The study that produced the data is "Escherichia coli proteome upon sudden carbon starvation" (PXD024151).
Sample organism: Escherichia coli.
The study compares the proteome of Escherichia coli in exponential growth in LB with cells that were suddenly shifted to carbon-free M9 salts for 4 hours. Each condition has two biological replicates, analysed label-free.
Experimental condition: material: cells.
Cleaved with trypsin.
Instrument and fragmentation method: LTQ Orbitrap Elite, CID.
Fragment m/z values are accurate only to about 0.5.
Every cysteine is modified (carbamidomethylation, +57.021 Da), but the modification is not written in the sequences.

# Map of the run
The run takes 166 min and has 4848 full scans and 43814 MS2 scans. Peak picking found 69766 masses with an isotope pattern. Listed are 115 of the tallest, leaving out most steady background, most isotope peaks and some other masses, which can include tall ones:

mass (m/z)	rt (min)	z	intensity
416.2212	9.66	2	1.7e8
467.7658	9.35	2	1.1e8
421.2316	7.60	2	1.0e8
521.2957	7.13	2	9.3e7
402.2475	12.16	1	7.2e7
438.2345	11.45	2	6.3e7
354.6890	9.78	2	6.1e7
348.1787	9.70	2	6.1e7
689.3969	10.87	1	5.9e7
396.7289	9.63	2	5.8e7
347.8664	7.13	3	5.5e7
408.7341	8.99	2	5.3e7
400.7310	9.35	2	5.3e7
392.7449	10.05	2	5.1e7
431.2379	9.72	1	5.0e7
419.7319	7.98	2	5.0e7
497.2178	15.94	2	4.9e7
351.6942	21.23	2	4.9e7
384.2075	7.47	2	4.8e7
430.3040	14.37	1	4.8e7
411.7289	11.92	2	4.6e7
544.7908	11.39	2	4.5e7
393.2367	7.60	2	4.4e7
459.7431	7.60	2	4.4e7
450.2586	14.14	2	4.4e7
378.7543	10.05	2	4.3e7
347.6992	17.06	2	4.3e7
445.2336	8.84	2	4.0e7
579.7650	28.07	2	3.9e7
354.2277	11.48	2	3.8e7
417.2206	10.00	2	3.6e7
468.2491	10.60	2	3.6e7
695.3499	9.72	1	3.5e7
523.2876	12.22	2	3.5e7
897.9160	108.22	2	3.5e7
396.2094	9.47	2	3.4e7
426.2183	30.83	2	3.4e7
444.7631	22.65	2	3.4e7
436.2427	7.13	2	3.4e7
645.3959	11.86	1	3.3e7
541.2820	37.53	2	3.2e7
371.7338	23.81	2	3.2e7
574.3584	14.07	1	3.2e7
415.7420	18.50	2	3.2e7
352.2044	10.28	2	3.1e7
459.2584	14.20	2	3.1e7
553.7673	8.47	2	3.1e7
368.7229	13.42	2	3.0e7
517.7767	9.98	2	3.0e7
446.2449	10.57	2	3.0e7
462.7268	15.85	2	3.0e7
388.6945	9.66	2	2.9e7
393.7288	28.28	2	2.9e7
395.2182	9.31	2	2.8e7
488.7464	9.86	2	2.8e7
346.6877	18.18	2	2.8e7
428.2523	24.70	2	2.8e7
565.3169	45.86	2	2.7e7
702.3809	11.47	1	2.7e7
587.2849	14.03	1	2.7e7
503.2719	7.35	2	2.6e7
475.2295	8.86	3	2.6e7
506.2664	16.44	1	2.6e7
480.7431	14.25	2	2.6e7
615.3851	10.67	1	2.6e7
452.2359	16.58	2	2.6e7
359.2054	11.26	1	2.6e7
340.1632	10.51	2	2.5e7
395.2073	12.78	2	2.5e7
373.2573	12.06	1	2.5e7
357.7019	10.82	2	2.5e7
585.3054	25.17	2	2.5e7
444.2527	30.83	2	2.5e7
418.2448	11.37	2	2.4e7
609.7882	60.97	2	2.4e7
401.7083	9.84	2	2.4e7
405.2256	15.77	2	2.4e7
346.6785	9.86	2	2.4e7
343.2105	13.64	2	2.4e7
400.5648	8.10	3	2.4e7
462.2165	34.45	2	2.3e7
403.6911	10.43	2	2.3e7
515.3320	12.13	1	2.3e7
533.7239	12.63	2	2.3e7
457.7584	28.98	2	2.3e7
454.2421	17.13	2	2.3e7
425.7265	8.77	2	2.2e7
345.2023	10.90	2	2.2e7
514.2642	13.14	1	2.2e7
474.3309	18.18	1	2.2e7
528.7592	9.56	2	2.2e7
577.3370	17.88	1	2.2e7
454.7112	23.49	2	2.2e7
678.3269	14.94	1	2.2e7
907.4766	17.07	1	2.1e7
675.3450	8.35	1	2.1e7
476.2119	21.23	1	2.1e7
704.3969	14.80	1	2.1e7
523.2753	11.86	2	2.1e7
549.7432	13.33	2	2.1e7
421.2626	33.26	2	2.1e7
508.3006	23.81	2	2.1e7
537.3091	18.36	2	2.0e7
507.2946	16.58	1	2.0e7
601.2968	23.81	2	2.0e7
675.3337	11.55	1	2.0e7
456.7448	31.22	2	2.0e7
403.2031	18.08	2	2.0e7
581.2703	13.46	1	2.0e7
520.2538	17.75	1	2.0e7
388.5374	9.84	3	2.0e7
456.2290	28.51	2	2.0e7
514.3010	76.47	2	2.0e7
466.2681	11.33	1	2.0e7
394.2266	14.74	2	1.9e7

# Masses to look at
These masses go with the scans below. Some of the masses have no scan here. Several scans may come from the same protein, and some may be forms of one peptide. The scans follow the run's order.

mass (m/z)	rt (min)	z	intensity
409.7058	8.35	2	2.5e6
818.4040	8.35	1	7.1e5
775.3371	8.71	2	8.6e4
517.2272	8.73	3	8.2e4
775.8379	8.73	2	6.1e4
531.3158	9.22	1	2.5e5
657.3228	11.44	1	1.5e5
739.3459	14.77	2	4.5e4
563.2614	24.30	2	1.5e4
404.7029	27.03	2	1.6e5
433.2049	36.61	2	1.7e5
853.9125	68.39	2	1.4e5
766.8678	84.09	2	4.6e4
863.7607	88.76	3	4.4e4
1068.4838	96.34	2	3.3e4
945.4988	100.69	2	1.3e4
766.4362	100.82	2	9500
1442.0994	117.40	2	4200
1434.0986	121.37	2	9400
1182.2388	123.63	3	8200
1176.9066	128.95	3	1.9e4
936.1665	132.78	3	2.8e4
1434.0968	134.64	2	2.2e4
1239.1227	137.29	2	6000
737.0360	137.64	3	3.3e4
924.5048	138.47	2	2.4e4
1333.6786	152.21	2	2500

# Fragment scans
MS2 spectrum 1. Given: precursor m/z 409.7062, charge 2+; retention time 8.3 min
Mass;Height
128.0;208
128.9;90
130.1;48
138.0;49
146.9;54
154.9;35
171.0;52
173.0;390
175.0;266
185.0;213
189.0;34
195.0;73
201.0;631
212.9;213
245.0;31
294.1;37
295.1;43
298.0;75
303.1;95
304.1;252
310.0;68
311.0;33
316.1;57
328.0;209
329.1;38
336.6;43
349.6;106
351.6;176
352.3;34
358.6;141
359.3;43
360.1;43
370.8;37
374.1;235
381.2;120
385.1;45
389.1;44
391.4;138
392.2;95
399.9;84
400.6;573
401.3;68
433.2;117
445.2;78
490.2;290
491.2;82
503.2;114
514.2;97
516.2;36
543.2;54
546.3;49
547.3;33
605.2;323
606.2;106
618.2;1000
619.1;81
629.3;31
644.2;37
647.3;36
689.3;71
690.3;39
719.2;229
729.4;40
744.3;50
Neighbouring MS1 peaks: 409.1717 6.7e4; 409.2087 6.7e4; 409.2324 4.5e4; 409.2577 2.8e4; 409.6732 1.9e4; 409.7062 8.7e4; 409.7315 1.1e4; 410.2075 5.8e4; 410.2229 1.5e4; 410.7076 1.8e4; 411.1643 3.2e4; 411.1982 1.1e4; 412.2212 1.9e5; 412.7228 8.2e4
Match: VTDEAQR
Posterior probability: 99%
Alternative assignments: none
Ions assigned: 175.0 (y1); 303.1 (y2); 374.1 (y3); 503.2 (y4); 618.2 (y5); 719.2 (y6); 360.1 (y6(2+)); 201.0 (b2); 316.1 (b3); 445.2 (b4); 516.2 (b5); 644.2 (b6); 298.0 (b3-18); 173.0 (a2); 400.6 (p-18(2+)); 619.1 (y5+i)

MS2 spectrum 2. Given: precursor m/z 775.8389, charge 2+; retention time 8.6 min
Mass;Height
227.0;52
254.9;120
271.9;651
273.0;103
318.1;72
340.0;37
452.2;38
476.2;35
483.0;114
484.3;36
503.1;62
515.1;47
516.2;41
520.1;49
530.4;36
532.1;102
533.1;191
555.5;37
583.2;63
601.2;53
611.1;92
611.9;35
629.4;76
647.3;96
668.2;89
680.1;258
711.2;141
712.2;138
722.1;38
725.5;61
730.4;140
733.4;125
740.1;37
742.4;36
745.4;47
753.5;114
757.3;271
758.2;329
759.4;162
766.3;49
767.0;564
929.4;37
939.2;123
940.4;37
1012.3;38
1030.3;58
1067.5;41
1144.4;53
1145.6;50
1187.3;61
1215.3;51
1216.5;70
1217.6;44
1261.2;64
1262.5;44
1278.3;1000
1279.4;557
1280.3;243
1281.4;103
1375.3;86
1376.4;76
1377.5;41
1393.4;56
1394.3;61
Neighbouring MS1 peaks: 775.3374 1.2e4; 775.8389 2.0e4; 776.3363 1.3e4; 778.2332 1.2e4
Match: RDPNQGTCTNACR as its M+1 isotope
Posterior probability: 99%
Alternative assignments: none
Ions assigned: 520.1 (y4); 939.2 (y8); 1278.3 (y11); 1393.4 (y12); 271.9 (b2); 483.0 (b4); 611.1 (b5); 668.2 (b6); 1030.3 (b9); 1144.4 (b10); 1215.3 (b11); 1375.3 (b12); 503.1 (y4-17); 254.9 (b2-17); 1012.3 (b9-18); 583.2 (a5); 766.3 (p-18(2+)); 767.0 (p-17(2+)); 611.9 (b5+i); 1279.4 (y11+i); 1394.3 (y12+i)

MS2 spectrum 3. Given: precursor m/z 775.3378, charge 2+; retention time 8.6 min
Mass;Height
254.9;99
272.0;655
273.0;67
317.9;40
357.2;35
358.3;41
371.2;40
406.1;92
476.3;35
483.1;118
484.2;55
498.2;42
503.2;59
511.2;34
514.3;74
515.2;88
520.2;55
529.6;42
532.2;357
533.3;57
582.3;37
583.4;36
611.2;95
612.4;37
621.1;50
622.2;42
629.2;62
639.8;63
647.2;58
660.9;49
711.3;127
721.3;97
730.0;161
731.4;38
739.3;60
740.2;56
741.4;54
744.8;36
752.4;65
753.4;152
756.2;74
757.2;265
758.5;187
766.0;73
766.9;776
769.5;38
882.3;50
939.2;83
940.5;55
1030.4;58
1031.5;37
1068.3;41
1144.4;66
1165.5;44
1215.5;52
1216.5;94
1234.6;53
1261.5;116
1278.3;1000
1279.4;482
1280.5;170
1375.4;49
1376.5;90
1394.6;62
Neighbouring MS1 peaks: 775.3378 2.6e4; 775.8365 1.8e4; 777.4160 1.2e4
Match: RDPNQGTCTNACR
Posterior probability: 99%
Alternative assignments: none
Ions assigned: 406.1 (y3); 520.2 (y4); 621.1 (y5); 882.3 (y7); 939.2 (y8); 1278.3 (y11); 639.8 (y11(2+)); 272.0 (b2); 483.1 (b4); 611.2 (b5); 1030.4 (b9); 1144.4 (b10); 1215.5 (b11); 503.2 (y4-17); 1261.5 (y11-17); 1376.5 (y12-17); 254.9 (b2-17); 752.4 (b7-17); 1031.5 (b9+i); 1279.4 (y11+i)

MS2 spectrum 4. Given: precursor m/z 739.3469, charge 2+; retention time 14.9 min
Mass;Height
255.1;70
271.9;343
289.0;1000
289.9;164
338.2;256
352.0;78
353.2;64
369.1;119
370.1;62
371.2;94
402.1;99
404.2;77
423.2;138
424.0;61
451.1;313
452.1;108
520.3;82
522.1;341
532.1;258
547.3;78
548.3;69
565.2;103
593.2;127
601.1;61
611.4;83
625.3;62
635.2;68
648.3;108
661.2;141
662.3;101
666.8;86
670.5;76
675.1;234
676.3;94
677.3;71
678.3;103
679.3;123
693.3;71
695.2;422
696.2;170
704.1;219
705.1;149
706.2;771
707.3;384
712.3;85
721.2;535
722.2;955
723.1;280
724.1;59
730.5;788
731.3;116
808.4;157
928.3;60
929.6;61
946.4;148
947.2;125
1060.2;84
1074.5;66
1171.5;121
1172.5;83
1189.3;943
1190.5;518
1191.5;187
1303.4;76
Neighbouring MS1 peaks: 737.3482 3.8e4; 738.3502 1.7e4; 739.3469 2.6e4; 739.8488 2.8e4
Match: EQQQRFEQDNR
Posterior probability: 99%
Alternative assignments: none
Ions assigned: 289.0 (y2); 404.2 (y3); 532.1 (y4); 661.2 (y5); 808.4 (y6); 675.1 (y10(2+)); 670.5 (b5); 946.4 (b7); 1189.3 (b9); 1303.4 (b10); 369.1 (b3-17); 928.3 (b7-18); 1171.5 (b9-18); 730.5 (p-18(2+)); 1172.5 (b9-18+i); 1190.5 (b9+i)

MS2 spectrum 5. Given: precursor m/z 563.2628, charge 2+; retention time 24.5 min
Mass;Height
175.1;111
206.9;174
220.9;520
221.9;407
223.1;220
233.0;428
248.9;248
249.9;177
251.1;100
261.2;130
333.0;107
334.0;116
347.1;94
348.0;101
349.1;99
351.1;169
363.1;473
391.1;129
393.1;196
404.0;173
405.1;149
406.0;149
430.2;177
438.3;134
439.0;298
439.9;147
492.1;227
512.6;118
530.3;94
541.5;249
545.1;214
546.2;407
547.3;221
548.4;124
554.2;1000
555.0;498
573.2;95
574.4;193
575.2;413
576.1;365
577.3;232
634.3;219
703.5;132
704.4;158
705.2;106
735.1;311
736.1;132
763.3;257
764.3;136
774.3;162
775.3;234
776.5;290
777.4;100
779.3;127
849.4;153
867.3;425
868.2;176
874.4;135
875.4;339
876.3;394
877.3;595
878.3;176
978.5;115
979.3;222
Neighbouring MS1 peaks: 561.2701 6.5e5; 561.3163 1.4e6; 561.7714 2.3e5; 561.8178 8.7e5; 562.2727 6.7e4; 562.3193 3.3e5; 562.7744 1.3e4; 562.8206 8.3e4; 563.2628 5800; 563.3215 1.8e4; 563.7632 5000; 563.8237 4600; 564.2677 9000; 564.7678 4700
Match: SFRNEEMGR
Posterior probability: 95%
Alternative assignments: none
Ions assigned: 175.1 (y1); 492.1 (y4); 735.1 (y6); 391.1 (b3); 634.3 (b5); 763.3 (b6); 876.3 (b7-18); 206.9 (a2); 363.1 (y3 or a3); 554.2 (p-18(2+)); 736.1 (y6+i); 764.3 (b6+i)

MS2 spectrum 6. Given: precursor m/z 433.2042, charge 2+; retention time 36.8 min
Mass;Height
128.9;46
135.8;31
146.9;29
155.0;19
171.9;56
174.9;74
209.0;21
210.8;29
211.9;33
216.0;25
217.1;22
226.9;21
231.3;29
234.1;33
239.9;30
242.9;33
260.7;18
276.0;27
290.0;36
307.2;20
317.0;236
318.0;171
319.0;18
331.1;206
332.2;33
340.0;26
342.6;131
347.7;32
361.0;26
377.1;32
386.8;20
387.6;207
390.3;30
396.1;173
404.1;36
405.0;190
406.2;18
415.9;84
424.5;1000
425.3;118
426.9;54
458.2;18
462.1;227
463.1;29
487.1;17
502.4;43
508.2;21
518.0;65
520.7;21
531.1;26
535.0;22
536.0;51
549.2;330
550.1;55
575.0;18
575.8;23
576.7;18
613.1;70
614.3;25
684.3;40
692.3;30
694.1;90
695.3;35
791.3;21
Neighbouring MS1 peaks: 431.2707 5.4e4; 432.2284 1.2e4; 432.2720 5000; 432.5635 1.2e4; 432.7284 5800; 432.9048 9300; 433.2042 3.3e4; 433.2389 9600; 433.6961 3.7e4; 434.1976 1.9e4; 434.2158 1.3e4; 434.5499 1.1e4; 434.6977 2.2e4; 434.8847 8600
Match: no reliable match

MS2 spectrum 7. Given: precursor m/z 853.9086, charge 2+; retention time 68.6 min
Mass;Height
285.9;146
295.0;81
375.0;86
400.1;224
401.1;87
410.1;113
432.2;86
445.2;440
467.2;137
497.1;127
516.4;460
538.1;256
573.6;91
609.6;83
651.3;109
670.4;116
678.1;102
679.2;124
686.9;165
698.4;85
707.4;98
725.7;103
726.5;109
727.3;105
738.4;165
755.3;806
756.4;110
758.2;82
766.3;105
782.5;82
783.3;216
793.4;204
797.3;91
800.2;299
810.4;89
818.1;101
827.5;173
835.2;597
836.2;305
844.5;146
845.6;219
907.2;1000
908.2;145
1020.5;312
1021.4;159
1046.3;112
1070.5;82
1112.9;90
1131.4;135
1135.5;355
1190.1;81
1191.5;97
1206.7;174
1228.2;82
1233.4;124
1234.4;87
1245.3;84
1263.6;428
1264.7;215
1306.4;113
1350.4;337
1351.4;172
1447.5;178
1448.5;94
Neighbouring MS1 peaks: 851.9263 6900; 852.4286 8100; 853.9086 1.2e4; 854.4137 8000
Match: NNGASGADINNYAGQIK
Posterior probability: 99%
Alternative assignments: none
Ions assigned: 445.2 (y4); 516.4 (y5); 679.2 (y6); 793.4 (y7); 907.2 (y8); 1020.5 (y9); 1135.5 (y10); 1206.7 (y11); 1263.6 (y12); 1350.4 (y13); 285.9 (b3); 800.2 (b9); 1191.5 (b12); 1447.5 (b15); 783.3 (b9-17); 908.2 (y8+i); 1021.4 (y9+i); 1264.7 (y12+i); 1351.4 (y13+i); 1448.5 (b15+i)

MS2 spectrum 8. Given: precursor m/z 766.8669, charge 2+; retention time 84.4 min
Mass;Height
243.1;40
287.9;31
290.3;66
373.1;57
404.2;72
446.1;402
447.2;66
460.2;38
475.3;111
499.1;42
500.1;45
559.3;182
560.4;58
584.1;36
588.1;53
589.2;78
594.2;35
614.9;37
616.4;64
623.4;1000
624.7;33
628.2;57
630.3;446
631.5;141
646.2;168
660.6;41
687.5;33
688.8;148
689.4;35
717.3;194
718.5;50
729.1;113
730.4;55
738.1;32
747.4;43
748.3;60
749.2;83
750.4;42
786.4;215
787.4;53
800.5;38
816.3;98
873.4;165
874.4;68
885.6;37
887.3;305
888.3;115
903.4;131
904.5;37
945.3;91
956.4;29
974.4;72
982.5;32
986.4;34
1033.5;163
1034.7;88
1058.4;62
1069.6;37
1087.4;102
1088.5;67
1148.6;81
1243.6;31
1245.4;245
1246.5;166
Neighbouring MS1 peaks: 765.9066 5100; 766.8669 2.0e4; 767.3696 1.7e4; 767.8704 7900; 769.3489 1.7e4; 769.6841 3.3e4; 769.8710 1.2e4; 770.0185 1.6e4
Match: VGMPDCSGVALGVDR
Posterior probability: 99%
Alternative assignments: none
Ions assigned: 446.1 (y4); 559.3 (y5); 630.3 (y6); 786.4 (y8); 873.4 (y9); 1033.5 (y10); 1148.6 (y11); 1245.4 (y12); 623.4 (y12(2+)); 688.8 (y13(2+)); 717.3 (y14(2+)); 500.1 (b5); 747.4 (b7); 903.4 (b9); 974.4 (b10); 1087.4 (b11); 1243.6 (b13); 729.1 (b7-18); 956.4 (b10-18); 1069.6 (b11-18); 447.2 (y4+i); 560.4 (y5+i); 631.5 (y6+i); 787.4 (y8+i); 874.4 (y9+i); 904.5 (b9+i); 1034.7 (y10+i); 1088.5 (b11+i); 1246.5 (y12+i)

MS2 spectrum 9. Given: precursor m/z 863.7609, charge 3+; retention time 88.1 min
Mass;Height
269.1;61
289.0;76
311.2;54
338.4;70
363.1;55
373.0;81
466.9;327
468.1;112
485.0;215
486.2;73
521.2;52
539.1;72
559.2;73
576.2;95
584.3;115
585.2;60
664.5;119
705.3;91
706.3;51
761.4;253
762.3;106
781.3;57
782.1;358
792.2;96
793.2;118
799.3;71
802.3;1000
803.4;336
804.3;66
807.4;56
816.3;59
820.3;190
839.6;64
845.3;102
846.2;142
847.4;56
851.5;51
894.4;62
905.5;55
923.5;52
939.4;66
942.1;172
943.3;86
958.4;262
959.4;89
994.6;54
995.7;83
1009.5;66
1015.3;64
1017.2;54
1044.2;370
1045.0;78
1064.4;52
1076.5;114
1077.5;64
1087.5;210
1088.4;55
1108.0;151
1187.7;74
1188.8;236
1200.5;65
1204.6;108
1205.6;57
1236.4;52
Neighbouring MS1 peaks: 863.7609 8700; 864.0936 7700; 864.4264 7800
Match: N(-17.03)NGSEVQSLDPHKIEGVPESNISR
Posterior probability: 30%
Alternative assignments: NN(-17.03)GSEVQSLDPHKIEGVPESNISR, 30%; NNGSEVQ(-17.03)SLDPHKIEGVPESNISR, 15%
Positional isomers that this scan does not fully resolve.
Ions assigned, assuming the first: 576.2 (y5); 705.3 (y6); 802.3 (y7); 958.4 (y9); 1087.5 (y10); 1200.5 (y11); 782.1 (y14(2+)); 839.6 (y15(2+)); 939.4 (y17(2+)); 269.1 (b3); 485.0 (b5); 584.3 (b6); 799.3 (b8); 816.3 (b15(2+)); 845.3 (b16(2+)); 1108.0 (b21(2+)); 559.2 (y5-17); 1044.2 (y19-18(2+)); 781.3 (b8-18); 807.4 (b15-18(2+)); 486.2 (b5+i); 706.3 (y6+i); 803.4 (y7+i); 959.4 (y9+i); 1088.4 (y10+i)

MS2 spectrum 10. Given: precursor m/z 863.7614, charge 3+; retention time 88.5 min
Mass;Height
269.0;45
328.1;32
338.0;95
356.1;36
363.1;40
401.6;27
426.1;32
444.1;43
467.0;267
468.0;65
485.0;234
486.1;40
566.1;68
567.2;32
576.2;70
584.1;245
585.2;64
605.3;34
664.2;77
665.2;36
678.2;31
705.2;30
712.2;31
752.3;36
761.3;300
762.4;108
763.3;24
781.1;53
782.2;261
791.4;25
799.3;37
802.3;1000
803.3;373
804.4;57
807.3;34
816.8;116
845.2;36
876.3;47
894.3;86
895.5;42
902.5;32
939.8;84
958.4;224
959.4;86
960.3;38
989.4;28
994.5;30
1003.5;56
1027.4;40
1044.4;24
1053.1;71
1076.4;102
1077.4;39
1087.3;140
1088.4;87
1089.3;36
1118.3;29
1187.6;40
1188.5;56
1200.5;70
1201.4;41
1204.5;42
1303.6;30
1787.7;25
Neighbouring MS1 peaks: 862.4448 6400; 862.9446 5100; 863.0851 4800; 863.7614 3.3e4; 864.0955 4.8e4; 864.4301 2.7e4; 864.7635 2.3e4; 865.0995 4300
Match: NN(-17.03)GSEVQSLDPHKIEGVPESNISR
Posterior probability: 35%
Alternative assignments: N(-17.03)NGSEVQSLDPHKIEGVPESNISR, 35%
Positional isomers that this scan does not fully resolve.
Ions assigned, assuming the first: 576.2 (y5); 705.2 (y6); 802.3 (y7); 401.6 (y7(2+)); 958.4 (y9); 1087.3 (y10); 1200.5 (y11); 939.8 (y17(2+)); 1003.5 (y18(2+)); 1053.1 (y19(2+)); 269.0 (b3); 356.1 (b4); 485.0 (b5); 584.1 (b6); 712.2 (b7); 799.3 (b8); 1027.4 (b10); 816.8 (b15(2+)); 1787.7 (b17); 994.5 (y18-18(2+)); 338.0 (b4-18); 467.0 (b5-18); 566.1 (b6-18); 781.1 (b8-18); 807.3 (b15-18(2+)); 782.2 (b8-17 or y14(2+)); 894.3 (b9-18 or b17(2+)); 486.1 (b5+i); 567.2 (b6-18+i); 585.2 (b6+i); 803.3 (y7+i); 959.4 (y9+i); 1088.4 (y10+i); 1201.4 (y11+i)

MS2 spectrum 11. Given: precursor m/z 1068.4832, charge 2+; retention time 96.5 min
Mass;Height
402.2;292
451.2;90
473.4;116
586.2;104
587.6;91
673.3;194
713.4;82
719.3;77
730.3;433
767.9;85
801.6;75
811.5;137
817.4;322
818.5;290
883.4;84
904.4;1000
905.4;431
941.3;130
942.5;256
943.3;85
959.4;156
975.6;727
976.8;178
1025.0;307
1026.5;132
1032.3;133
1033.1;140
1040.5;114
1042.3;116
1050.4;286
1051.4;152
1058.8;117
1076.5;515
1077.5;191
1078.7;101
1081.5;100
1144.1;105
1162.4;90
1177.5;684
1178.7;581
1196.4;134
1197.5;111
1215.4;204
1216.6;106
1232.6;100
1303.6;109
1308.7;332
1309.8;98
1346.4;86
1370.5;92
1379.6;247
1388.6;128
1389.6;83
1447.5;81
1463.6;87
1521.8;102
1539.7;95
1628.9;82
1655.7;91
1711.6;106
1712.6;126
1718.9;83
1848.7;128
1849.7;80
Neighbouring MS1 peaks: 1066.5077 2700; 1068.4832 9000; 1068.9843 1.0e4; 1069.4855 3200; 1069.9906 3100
Match: FYNGDCAMTTASSGSLANIR
Posterior probability: 99%
Alternative assignments: none
Ions assigned: 402.2 (y3); 473.4 (y4); 586.2 (y5); 673.3 (y6); 730.3 (y7); 817.4 (y8); 904.4 (y9); 975.6 (y10); 1076.5 (y11); 1177.5 (y12); 1308.7 (y13); 1379.6 (y14); 1539.7 (y15); 1711.6 (y17); 959.4 (b8); 1463.6 (b14); 1848.7 (b18); 713.4 (y7-17); 941.3 (b8-18); 1042.3 (b9-18); 1215.4 (b11-17); 1032.3 (a9); 905.4 (y9+i); 976.8 (y10+i); 1077.5 (y11+i); 1178.7 (y12+i); 1309.8 (y13+i); 1712.6 (y17+i); 1849.7 (b18+i)

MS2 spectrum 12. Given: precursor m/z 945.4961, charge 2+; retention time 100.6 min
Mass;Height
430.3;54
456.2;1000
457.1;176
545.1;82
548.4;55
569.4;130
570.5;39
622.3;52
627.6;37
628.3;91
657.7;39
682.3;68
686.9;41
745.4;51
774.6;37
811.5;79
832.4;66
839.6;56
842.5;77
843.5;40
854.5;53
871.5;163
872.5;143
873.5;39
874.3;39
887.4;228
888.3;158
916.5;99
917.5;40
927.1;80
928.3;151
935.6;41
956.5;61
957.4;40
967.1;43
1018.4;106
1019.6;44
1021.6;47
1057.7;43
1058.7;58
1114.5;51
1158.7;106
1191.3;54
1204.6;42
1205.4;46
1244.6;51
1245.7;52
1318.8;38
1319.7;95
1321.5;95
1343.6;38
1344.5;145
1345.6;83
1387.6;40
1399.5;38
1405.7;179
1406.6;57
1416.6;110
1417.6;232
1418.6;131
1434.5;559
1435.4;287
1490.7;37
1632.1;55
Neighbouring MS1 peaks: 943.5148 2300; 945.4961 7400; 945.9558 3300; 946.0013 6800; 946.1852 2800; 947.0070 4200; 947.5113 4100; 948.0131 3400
Match: IVSNASCTTNCIIPVIK
Posterior probability: 99%
Alternative assignments: none
Ions assigned: 456.2 (y4); 569.4 (y5); 682.3 (y6); 842.5 (y7); 956.5 (y8); 1057.7 (y9); 1158.7 (y10); 1318.8 (y11); 1405.7 (y12); 839.6 (y15(2+)); 1321.5 (b12); 1434.5 (b13); 1387.6 (y12-18); 916.5 (b9-18); 1191.3 (b11-17); 1416.6 (b13-18); 1417.6 (b13-17); 570.5 (y5+i); 843.5 (y7+i); 957.4 (y8+i); 1418.6 (b13-17+i); 1435.4 (b13+i)

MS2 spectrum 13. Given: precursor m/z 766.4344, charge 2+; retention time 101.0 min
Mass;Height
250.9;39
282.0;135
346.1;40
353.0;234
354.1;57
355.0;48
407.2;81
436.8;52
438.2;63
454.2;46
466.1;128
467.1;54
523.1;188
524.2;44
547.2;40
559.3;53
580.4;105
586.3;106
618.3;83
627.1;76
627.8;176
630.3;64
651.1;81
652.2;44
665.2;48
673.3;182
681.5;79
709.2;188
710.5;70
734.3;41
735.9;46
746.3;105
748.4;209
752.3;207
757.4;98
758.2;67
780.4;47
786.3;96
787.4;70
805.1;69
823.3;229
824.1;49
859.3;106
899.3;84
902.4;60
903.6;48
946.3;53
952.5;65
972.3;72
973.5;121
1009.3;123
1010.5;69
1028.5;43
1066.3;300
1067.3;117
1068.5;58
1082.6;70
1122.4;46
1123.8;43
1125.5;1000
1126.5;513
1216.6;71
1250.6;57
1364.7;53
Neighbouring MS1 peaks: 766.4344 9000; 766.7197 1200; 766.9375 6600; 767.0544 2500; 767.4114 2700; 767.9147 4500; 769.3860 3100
Match: MFKPELLSPAGTLK
Posterior probability: 99%
Alternative assignments: none
Ions assigned: 586.3 (y6); 673.3 (y7); 786.3 (y8); 1028.5 (y10); 1125.5 (y11); 407.2 (b3); 746.3 (b6); 859.3 (b7); 946.3 (b8); 618.3 (y12-18(2+)); 250.9 (a2); 627.8 (y12(2+) or b12-18(2+)); 757.4 (p-18(2+)); 1126.5 (y11+i)

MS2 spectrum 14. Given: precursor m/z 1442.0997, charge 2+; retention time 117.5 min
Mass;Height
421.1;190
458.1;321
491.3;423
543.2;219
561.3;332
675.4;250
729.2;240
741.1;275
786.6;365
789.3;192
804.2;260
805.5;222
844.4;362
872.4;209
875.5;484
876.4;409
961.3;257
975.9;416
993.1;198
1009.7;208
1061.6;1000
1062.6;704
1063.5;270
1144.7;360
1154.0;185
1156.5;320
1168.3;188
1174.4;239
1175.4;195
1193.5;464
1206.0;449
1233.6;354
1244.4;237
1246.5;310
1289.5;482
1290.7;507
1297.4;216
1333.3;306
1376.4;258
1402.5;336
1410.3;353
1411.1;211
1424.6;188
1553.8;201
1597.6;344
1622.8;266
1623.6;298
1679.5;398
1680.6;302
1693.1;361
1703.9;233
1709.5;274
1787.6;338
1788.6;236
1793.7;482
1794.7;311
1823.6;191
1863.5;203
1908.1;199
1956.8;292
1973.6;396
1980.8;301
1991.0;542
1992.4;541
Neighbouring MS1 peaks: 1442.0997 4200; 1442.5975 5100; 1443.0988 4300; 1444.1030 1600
Match: SDM(+15.99)NNPADDNNGAM(+15.99)DDLWAEALSEQK
Posterior probability: 90%
Alternative assignments: none
Ions assigned: 491.3 (y4); 675.4 (y6); 804.2 (y7); 875.5 (y8); 1061.6 (y9); 1174.4 (y10); 1289.5 (y11); 1622.8 (y14); 1679.5 (y15); 1793.7 (y16); 1709.5 (b16); 729.2 (b7-17); 1244.4 (b12-17); 1062.6 (y9+i); 1175.4 (y10+i); 1623.6 (y14+i); 1680.6 (y15+i); 1794.7 (y16+i)

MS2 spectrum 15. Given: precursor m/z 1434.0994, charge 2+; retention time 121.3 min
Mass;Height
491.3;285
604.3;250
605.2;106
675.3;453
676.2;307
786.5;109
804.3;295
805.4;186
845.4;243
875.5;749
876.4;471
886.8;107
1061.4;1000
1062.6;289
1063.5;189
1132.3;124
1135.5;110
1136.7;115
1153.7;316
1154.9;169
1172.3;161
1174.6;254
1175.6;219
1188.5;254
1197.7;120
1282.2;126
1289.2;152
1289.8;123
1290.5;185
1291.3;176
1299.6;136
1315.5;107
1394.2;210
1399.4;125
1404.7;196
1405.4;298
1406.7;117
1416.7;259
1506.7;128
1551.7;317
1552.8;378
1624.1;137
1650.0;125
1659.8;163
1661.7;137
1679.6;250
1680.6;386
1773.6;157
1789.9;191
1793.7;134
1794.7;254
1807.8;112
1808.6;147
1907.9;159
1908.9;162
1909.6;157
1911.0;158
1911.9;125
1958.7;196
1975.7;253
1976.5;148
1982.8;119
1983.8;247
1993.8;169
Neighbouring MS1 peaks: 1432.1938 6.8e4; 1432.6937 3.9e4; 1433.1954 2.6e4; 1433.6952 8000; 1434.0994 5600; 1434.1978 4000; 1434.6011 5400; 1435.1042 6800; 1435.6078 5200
Against scan 14, this peptide measures about 16.00 Da lighter. Recurring here: scan 14's y4, y6, y7, y8, y9, y10 and y16.
Match: SDMNNPADDNNGAM(+15.99)DDLWAEALSEQK
Posterior probability: 99%
Alternative assignments: none
Ions assigned: 491.3 (y4); 604.3 (y5); 675.3 (y6); 804.3 (y7); 875.5 (y8); 1061.4 (y9); 1174.6 (y10); 1404.7 (y12); 1551.7 (y13); 1793.7 (y16); 1907.9 (y17); 1153.7 (y21(2+)); 845.4 (b8); 1188.5 (b11); 1975.7 (b18-17); 605.2 (y5+i); 805.4 (y7+i); 876.4 (y8+i); 1062.6 (y9+i); 1175.6 (y10+i); 1552.8 (y13+i); 1908.9 (y17+i); 1976.5 (b18-17+i)

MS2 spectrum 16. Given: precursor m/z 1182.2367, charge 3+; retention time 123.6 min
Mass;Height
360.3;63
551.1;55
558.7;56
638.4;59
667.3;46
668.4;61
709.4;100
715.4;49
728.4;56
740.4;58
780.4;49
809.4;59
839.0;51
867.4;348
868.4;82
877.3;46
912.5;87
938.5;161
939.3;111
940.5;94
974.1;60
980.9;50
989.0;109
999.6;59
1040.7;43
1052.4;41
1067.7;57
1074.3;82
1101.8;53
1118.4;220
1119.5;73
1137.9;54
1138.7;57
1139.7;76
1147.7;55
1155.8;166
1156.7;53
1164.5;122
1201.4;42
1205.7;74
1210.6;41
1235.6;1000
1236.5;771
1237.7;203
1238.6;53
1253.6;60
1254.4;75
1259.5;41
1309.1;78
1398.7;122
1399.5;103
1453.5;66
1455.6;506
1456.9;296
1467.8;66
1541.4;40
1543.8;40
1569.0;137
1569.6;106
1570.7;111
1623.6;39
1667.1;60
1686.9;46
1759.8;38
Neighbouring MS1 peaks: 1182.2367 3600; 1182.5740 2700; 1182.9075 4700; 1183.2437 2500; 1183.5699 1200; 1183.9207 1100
Match: VNSM(+15.99)YQTAQPHVYAVGDVIGYPSLASAAYDQGR
Posterior probability: 90%
Alternative assignments: none
Ions assigned: 360.3 (y3); 638.4 (y5); 709.4 (y6); 780.4 (y7); 867.4 (y8); 938.5 (y9); 1138.7 (y11); 1235.6 (y12); 1398.7 (y13); 1455.6 (y14); 728.4 (y14(2+)); 1569.0 (y15); 1253.6 (y24(2+)); 1467.8 (y28(2+)); 989.0 (b18(2+)); 1074.3 (b20(2+)); 1155.8 (b21(2+)); 1118.4 (b10-18); 868.4 (y8+i); 1236.5 (y12+i)

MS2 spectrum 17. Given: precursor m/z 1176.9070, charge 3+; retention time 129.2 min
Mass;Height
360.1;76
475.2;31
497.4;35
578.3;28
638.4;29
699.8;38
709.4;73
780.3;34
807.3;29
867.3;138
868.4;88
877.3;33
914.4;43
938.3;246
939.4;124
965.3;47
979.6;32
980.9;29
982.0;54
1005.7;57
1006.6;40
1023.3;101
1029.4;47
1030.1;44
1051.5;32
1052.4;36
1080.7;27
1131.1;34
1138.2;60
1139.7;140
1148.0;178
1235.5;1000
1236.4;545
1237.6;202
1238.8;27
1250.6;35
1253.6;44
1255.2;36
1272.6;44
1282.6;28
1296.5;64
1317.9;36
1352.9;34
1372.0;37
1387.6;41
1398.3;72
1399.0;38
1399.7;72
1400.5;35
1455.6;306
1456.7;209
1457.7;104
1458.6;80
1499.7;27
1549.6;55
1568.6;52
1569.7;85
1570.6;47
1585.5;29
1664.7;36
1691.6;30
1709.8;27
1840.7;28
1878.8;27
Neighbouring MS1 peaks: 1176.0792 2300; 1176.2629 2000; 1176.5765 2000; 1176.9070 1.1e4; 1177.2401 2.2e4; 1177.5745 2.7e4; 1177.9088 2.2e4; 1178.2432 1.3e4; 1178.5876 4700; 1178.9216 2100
Compared with scan 16, this peptide measures about 15.99 Da lighter. The peaks in common include scan 16's y3, y7, y8, y9, y12, y14, y15 and y24(2+). Moved by the same mass, divided by the ion's charge: that scan's b18(2+) to 980.9, b21(2+) to 1148.0.
Match: VNSMYQTAQPHVYAVGDVIGYPSLASAAYDQGR
Posterior probability: 99%
Alternative assignments: none
Ions assigned: 360.1 (y3); 475.2 (y4); 780.3 (y7); 867.3 (y8); 938.3 (y9); 1051.5 (y10); 1235.5 (y12); 699.8 (y13(2+)); 1455.6 (y14); 1568.6 (y15); 1005.7 (y20(2+)); 1253.6 (y24(2+)); 1549.6 (y29(2+)); 1023.3 (b9); 980.9 (b18(2+)); 1148.0 (b21(2+)); 807.3 (b7-17); 877.3 (b8-18); 868.4 (y8+i); 939.4 (y9+i); 1236.4 (y12+i); 1456.7 (y14+i)

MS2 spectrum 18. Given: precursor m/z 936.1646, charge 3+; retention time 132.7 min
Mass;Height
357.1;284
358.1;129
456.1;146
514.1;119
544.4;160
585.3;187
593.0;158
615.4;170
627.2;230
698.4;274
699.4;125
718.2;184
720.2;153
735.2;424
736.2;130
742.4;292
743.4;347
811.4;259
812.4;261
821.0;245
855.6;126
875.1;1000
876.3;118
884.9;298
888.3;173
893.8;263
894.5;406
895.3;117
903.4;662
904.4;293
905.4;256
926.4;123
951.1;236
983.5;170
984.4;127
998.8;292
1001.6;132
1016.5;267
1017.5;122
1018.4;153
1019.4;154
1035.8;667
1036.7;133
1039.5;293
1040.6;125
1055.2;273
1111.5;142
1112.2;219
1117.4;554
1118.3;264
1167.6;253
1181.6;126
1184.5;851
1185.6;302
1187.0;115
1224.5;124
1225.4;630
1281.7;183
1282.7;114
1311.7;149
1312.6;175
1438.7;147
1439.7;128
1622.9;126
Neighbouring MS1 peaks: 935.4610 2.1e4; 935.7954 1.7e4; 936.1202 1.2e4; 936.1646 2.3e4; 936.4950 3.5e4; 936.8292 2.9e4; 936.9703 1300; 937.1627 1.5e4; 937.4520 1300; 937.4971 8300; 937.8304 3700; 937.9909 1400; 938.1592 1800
Match: LAPDGMLLDIKPEGGDPALCQAALAAAK
Posterior probability: 90%
Alternative assignments: none
Ions assigned: 615.4 (y7); 743.4 (y8); 903.4 (y9); 1016.5 (y10); 1184.5 (y12); 593.0 (y12(2+)); 884.9 (y18(2+)); 998.8 (y20(2+)); 1055.2 (y21(2+)); 1111.5 (y22(2+)); 1311.7 (y26(2+)); 875.1 (y26(3+)); 585.3 (b6); 811.4 (b8); 926.4 (b9); 1039.5 (b10); 1622.9 (b16); 1281.7 (y13-18); 544.4 (y6 or y11(2+)); 698.4 (b7 or y15-18(2+)); 1167.6 (b11 or b23(2+)); 904.4 (y9+i); 1017.5 (y10+i); 1040.6 (b10+i); 1185.6 (y12+i); 1282.7 (y13-18+i)

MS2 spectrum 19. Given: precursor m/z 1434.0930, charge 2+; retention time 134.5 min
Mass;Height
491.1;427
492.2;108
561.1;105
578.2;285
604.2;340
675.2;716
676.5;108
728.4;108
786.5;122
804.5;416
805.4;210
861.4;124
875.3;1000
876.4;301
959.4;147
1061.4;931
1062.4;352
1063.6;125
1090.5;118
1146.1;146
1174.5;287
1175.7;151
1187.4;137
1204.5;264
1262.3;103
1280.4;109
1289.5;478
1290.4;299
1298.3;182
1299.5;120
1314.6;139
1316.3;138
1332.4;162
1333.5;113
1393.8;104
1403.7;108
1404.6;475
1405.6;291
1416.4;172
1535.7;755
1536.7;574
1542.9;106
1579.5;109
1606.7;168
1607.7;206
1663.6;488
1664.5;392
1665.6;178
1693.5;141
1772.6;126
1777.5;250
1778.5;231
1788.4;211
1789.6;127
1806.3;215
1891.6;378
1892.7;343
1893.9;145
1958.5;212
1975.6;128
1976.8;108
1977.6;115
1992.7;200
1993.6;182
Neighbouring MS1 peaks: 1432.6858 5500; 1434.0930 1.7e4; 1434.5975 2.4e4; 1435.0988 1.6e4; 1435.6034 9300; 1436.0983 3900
The same precursor as scan 15, but 13 min later. A modification may sit on another residue here, which would move the fragments between the two sites. Recurring here: scan 15's y4, y5, y7, y8, y9, y10 and y12.
Match: SDM(+15.99)NNPADDNNGAMDDLWAEALSEQK
Posterior probability: 99%
Alternative assignments: none
Ions assigned: 491.1 (y4); 604.2 (y5); 804.5 (y7); 875.3 (y8); 1061.4 (y9); 1174.5 (y10); 1289.5 (y11); 1404.6 (y12); 1535.7 (y13); 1606.7 (y14); 1663.6 (y15); 1777.5 (y16); 1891.6 (y17); 578.2 (b5); 861.4 (b8); 1090.5 (b10); 1204.5 (b11); 1332.4 (b13); 1693.5 (b16); 1806.3 (b17); 1992.7 (b18); 561.1 (b5-17); 1187.4 (b11-17); 1788.4 (b17-18); 1975.6 (b18-17); 675.2 (y6 or b6); 492.2 (y4+i); 805.4 (y7+i); 876.4 (y8+i); 1062.4 (y9+i); 1175.7 (y10+i); 1290.4 (y11+i); 1333.5 (b13+i); 1405.6 (y12+i); 1536.7 (y13+i); 1607.7 (y14+i); 1664.5 (y15+i); 1778.5 (y16+i); 1892.7 (y17+i); 1993.6 (b18+i)

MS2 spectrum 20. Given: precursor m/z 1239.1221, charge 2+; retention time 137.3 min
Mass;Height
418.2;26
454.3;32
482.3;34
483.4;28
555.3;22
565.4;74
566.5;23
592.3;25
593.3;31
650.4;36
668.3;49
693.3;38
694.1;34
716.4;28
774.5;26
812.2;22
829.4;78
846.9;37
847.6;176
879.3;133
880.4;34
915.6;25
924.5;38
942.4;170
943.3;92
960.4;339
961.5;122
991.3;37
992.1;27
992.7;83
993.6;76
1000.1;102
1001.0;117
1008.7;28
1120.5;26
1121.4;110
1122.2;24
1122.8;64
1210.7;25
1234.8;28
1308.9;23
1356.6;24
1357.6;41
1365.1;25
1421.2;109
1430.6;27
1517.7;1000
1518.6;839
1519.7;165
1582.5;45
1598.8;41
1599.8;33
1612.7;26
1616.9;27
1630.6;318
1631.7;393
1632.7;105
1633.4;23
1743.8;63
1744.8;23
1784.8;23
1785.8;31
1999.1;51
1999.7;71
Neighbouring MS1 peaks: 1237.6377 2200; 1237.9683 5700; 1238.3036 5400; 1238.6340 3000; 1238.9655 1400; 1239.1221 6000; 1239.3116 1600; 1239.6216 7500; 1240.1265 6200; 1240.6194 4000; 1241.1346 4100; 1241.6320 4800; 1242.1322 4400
Match: GEYEPGTILPGEIELGEQFGVSR
Posterior probability: 99%
Alternative assignments: none
Ions assigned: 418.2 (y4); 565.4 (y5); 693.3 (y6); 879.3 (y8); 992.7 (y9); 1121.4 (y10); 1517.7 (y14); 1630.6 (y15); 1743.8 (y16); 1999.1 (y19); 1000.1 (y19(2+)); 1210.7 (y22(2+)); 847.6 (b8); 960.4 (b9); 1356.6 (b13); 1598.8 (b15); 1784.8 (b17); 1612.7 (y15-18); 829.4 (b8-18); 942.4 (b9-18); 566.5 (y5+i); 880.4 (y8+i); 943.3 (b9-18+i); 961.5 (b9+i); 1518.6 (y14+i); 1599.8 (b15+i); 1631.7 (y15+i); 1744.8 (y16+i); 1785.8 (b17+i)

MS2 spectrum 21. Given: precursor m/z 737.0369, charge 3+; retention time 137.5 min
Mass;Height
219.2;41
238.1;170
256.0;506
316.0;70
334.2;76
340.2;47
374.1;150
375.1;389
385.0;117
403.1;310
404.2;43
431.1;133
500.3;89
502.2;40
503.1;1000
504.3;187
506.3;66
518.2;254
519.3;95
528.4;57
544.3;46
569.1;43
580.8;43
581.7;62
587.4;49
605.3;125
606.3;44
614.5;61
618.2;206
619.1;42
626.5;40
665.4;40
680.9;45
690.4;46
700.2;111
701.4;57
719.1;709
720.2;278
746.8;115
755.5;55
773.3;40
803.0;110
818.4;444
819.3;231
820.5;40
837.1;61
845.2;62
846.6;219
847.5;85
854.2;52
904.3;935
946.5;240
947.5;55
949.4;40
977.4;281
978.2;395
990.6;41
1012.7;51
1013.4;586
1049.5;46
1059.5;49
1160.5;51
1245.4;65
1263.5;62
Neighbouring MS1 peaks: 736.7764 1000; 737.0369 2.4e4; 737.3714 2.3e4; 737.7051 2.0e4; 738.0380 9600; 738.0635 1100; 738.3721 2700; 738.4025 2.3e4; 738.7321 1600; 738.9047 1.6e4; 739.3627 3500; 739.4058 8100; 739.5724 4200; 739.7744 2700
Against scan 1, this peptide measures about 1390.69 Da heavier. Recurring here: that scan's y3, y4, y5 and y6.
Match: SPAFDSIMAETLKVTDEAQR
Posterior probability: 99%
Alternative assignments: none
Ions assigned: 374.1 (y3); 503.1 (y4); 618.2 (y5); 719.1 (y6); 818.4 (y7); 946.5 (y8); 1059.5 (y9); 1160.5 (y10); 580.8 (y10(2+)); 680.9 (y12(2+)); 746.8 (y13(2+)); 803.0 (y14(2+)); 846.6 (y15(2+)); 904.3 (y16(2+)); 977.4 (y17(2+)); 1013.4 (y18(2+)); 256.0 (b3); 403.1 (b4); 518.2 (b5); 605.3 (b6); 1049.5 (b10); 1263.5 (b12); 238.1 (b3-18); 385.0 (b4-18); 700.2 (b7-18); 375.1 (a4); 404.2 (b4+i); 504.3 (y4+i); 519.3 (b5+i); 606.3 (b6+i); 619.1 (y5+i); 720.2 (y6+i); 819.3 (y7+i); 947.5 (y8+i)

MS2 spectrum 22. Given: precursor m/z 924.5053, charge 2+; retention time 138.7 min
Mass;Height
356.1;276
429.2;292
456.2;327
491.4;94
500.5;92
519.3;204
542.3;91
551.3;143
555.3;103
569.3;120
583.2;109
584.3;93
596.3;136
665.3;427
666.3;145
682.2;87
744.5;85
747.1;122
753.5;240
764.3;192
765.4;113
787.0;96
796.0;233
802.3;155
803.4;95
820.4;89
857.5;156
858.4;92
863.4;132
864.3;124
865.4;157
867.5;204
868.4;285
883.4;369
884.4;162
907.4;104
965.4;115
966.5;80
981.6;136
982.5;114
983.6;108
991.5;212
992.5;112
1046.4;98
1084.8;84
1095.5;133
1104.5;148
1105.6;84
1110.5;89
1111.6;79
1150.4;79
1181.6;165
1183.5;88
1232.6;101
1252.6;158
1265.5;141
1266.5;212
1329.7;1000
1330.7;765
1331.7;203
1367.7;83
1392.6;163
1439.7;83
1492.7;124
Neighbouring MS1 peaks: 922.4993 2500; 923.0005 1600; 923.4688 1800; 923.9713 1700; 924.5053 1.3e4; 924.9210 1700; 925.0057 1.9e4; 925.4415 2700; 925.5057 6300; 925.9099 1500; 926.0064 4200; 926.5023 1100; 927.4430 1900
Match: LIEYPGALQVVNFAEGK
Posterior probability: 99%
Alternative assignments: none
Ions assigned: 551.3 (y5); 665.3 (y6); 764.3 (y7); 863.4 (y8); 991.5 (y9); 1104.5 (y10); 1232.6 (y12); 1329.7 (y13); 1492.7 (y14); 747.1 (y14(2+)); 356.1 (b3); 519.3 (b4); 857.5 (b8); 1183.5 (b11); 666.3 (y6+i); 765.4 (y7+i); 858.4 (b8+i); 992.5 (y9+i); 1105.6 (y10+i); 1330.7 (y13+i)

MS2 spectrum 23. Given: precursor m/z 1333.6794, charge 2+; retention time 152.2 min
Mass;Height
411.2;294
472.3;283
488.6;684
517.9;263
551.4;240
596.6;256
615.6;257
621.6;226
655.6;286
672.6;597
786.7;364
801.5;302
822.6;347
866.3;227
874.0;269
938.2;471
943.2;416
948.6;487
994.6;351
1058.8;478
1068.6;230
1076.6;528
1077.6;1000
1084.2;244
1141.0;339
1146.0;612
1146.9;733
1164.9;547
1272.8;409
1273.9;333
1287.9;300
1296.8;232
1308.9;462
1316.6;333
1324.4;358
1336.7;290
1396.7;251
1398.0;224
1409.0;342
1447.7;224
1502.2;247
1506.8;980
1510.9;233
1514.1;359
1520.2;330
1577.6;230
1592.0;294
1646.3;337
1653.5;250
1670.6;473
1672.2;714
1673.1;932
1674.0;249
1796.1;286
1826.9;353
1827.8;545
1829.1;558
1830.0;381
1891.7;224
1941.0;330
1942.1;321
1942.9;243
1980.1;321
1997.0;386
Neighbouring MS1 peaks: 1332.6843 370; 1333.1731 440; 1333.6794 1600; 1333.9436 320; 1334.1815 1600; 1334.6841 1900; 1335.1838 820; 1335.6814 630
Match: LMSAIPLNGVCDSYSWAEAISLLR
Posterior probability: 90%
Alternative assignments: none
Ions assigned: 488.6 (y4); 672.6 (y6); 801.5 (y7); 1058.8 (y9); 1146.0 (y10); 1308.9 (y11); 1510.9 (y13); 1826.9 (y16); 1941.0 (y17); 655.6 (y6-17); 822.6 (b8-18); 1592.0 (b15-17); 1942.1 (y17+i)

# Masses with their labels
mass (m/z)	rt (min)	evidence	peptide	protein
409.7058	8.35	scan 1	VTDEAQR	oppA
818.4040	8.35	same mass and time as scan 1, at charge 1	VTDEAQR	oppA
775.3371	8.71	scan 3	RDPNQGTCTNACR	trhP
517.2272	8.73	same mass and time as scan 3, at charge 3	RDPNQGTCTNACR	trhP
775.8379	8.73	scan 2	RDPNQGTCTNACR as its M+1 isotope	trhP
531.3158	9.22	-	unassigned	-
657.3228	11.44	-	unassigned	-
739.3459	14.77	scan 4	EQQQRFEQDNR	epmA
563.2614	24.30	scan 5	SFRNEEMGR	epmA
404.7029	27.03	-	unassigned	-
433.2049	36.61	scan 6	unassigned	-
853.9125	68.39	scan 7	NNGASGADINNYAGQIK	tolA
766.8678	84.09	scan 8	VGMPDCSGVALGVDR	epmA
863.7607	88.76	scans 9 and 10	NN(-17.03)GSEVQSLDPHKIEGVPESNISR (only a guess)	oppA, if the peptide is right
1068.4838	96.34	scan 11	FYNGDCAMTTASSGSLANIR	ugpB
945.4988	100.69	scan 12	IVSNASCTTNCIIPVIK	epd
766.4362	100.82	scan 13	MFKPELLSPAGTLK	trhP
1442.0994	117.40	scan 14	SDM(+15.99)NNPADDNNGAM(+15.99)DDLWAEALSEQK	fliN
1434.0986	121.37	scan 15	SDMNNPADDNNGAM(+15.99)DDLWAEALSEQK	fliN
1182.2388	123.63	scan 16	VNSM(+15.99)YQTAQPHVYAVGDVIGYPSLASAAYDQGR	sthA
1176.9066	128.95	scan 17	VNSMYQTAQPHVYAVGDVIGYPSLASAAYDQGR	sthA
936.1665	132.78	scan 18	LAPDGMLLDIKPEGGDPALCQAALAAAK	tolA
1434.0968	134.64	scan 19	SDM(+15.99)NNPADDNNGAMDDLWAEALSEQK	fliN
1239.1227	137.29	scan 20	GEYEPGTILPGEIELGEQFGVSR	yieP
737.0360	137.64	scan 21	SPAFDSIMAETLKVTDEAQR	oppA
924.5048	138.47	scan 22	LIEYPGALQVVNFAEGK	trkA
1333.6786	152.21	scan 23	LMSAIPLNGVCDSYSWAEAISLLR	pyrH

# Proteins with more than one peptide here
- Scans 1 and 21: 2 peptides of Periplasmic oligopeptide-binding protein OppA (oppA, P23843). These scans cover residues 469-488 of its 543 residues. Scans 9 and 10 may belong here too.
- Scans 2, 3 and 13: 2 peptides of tRNA hydroxylation protein P (trhP, P76403). These scans cover residues 1-14 and 186-198 of its 453 residues.
- Scans 4, 5 and 8: 3 peptides of Elongation factor P--(R)-beta-lysine ligase (epmA, P0A8N9). These scans cover residues 98-106, 257-267 and 289-303 of its 325 residues.
- Scans 7 and 18: 2 peptides of Tol-Pal system protein TolA (tolA, P19934). These scans cover residues 329-345 and 369-396 of its 421 residues.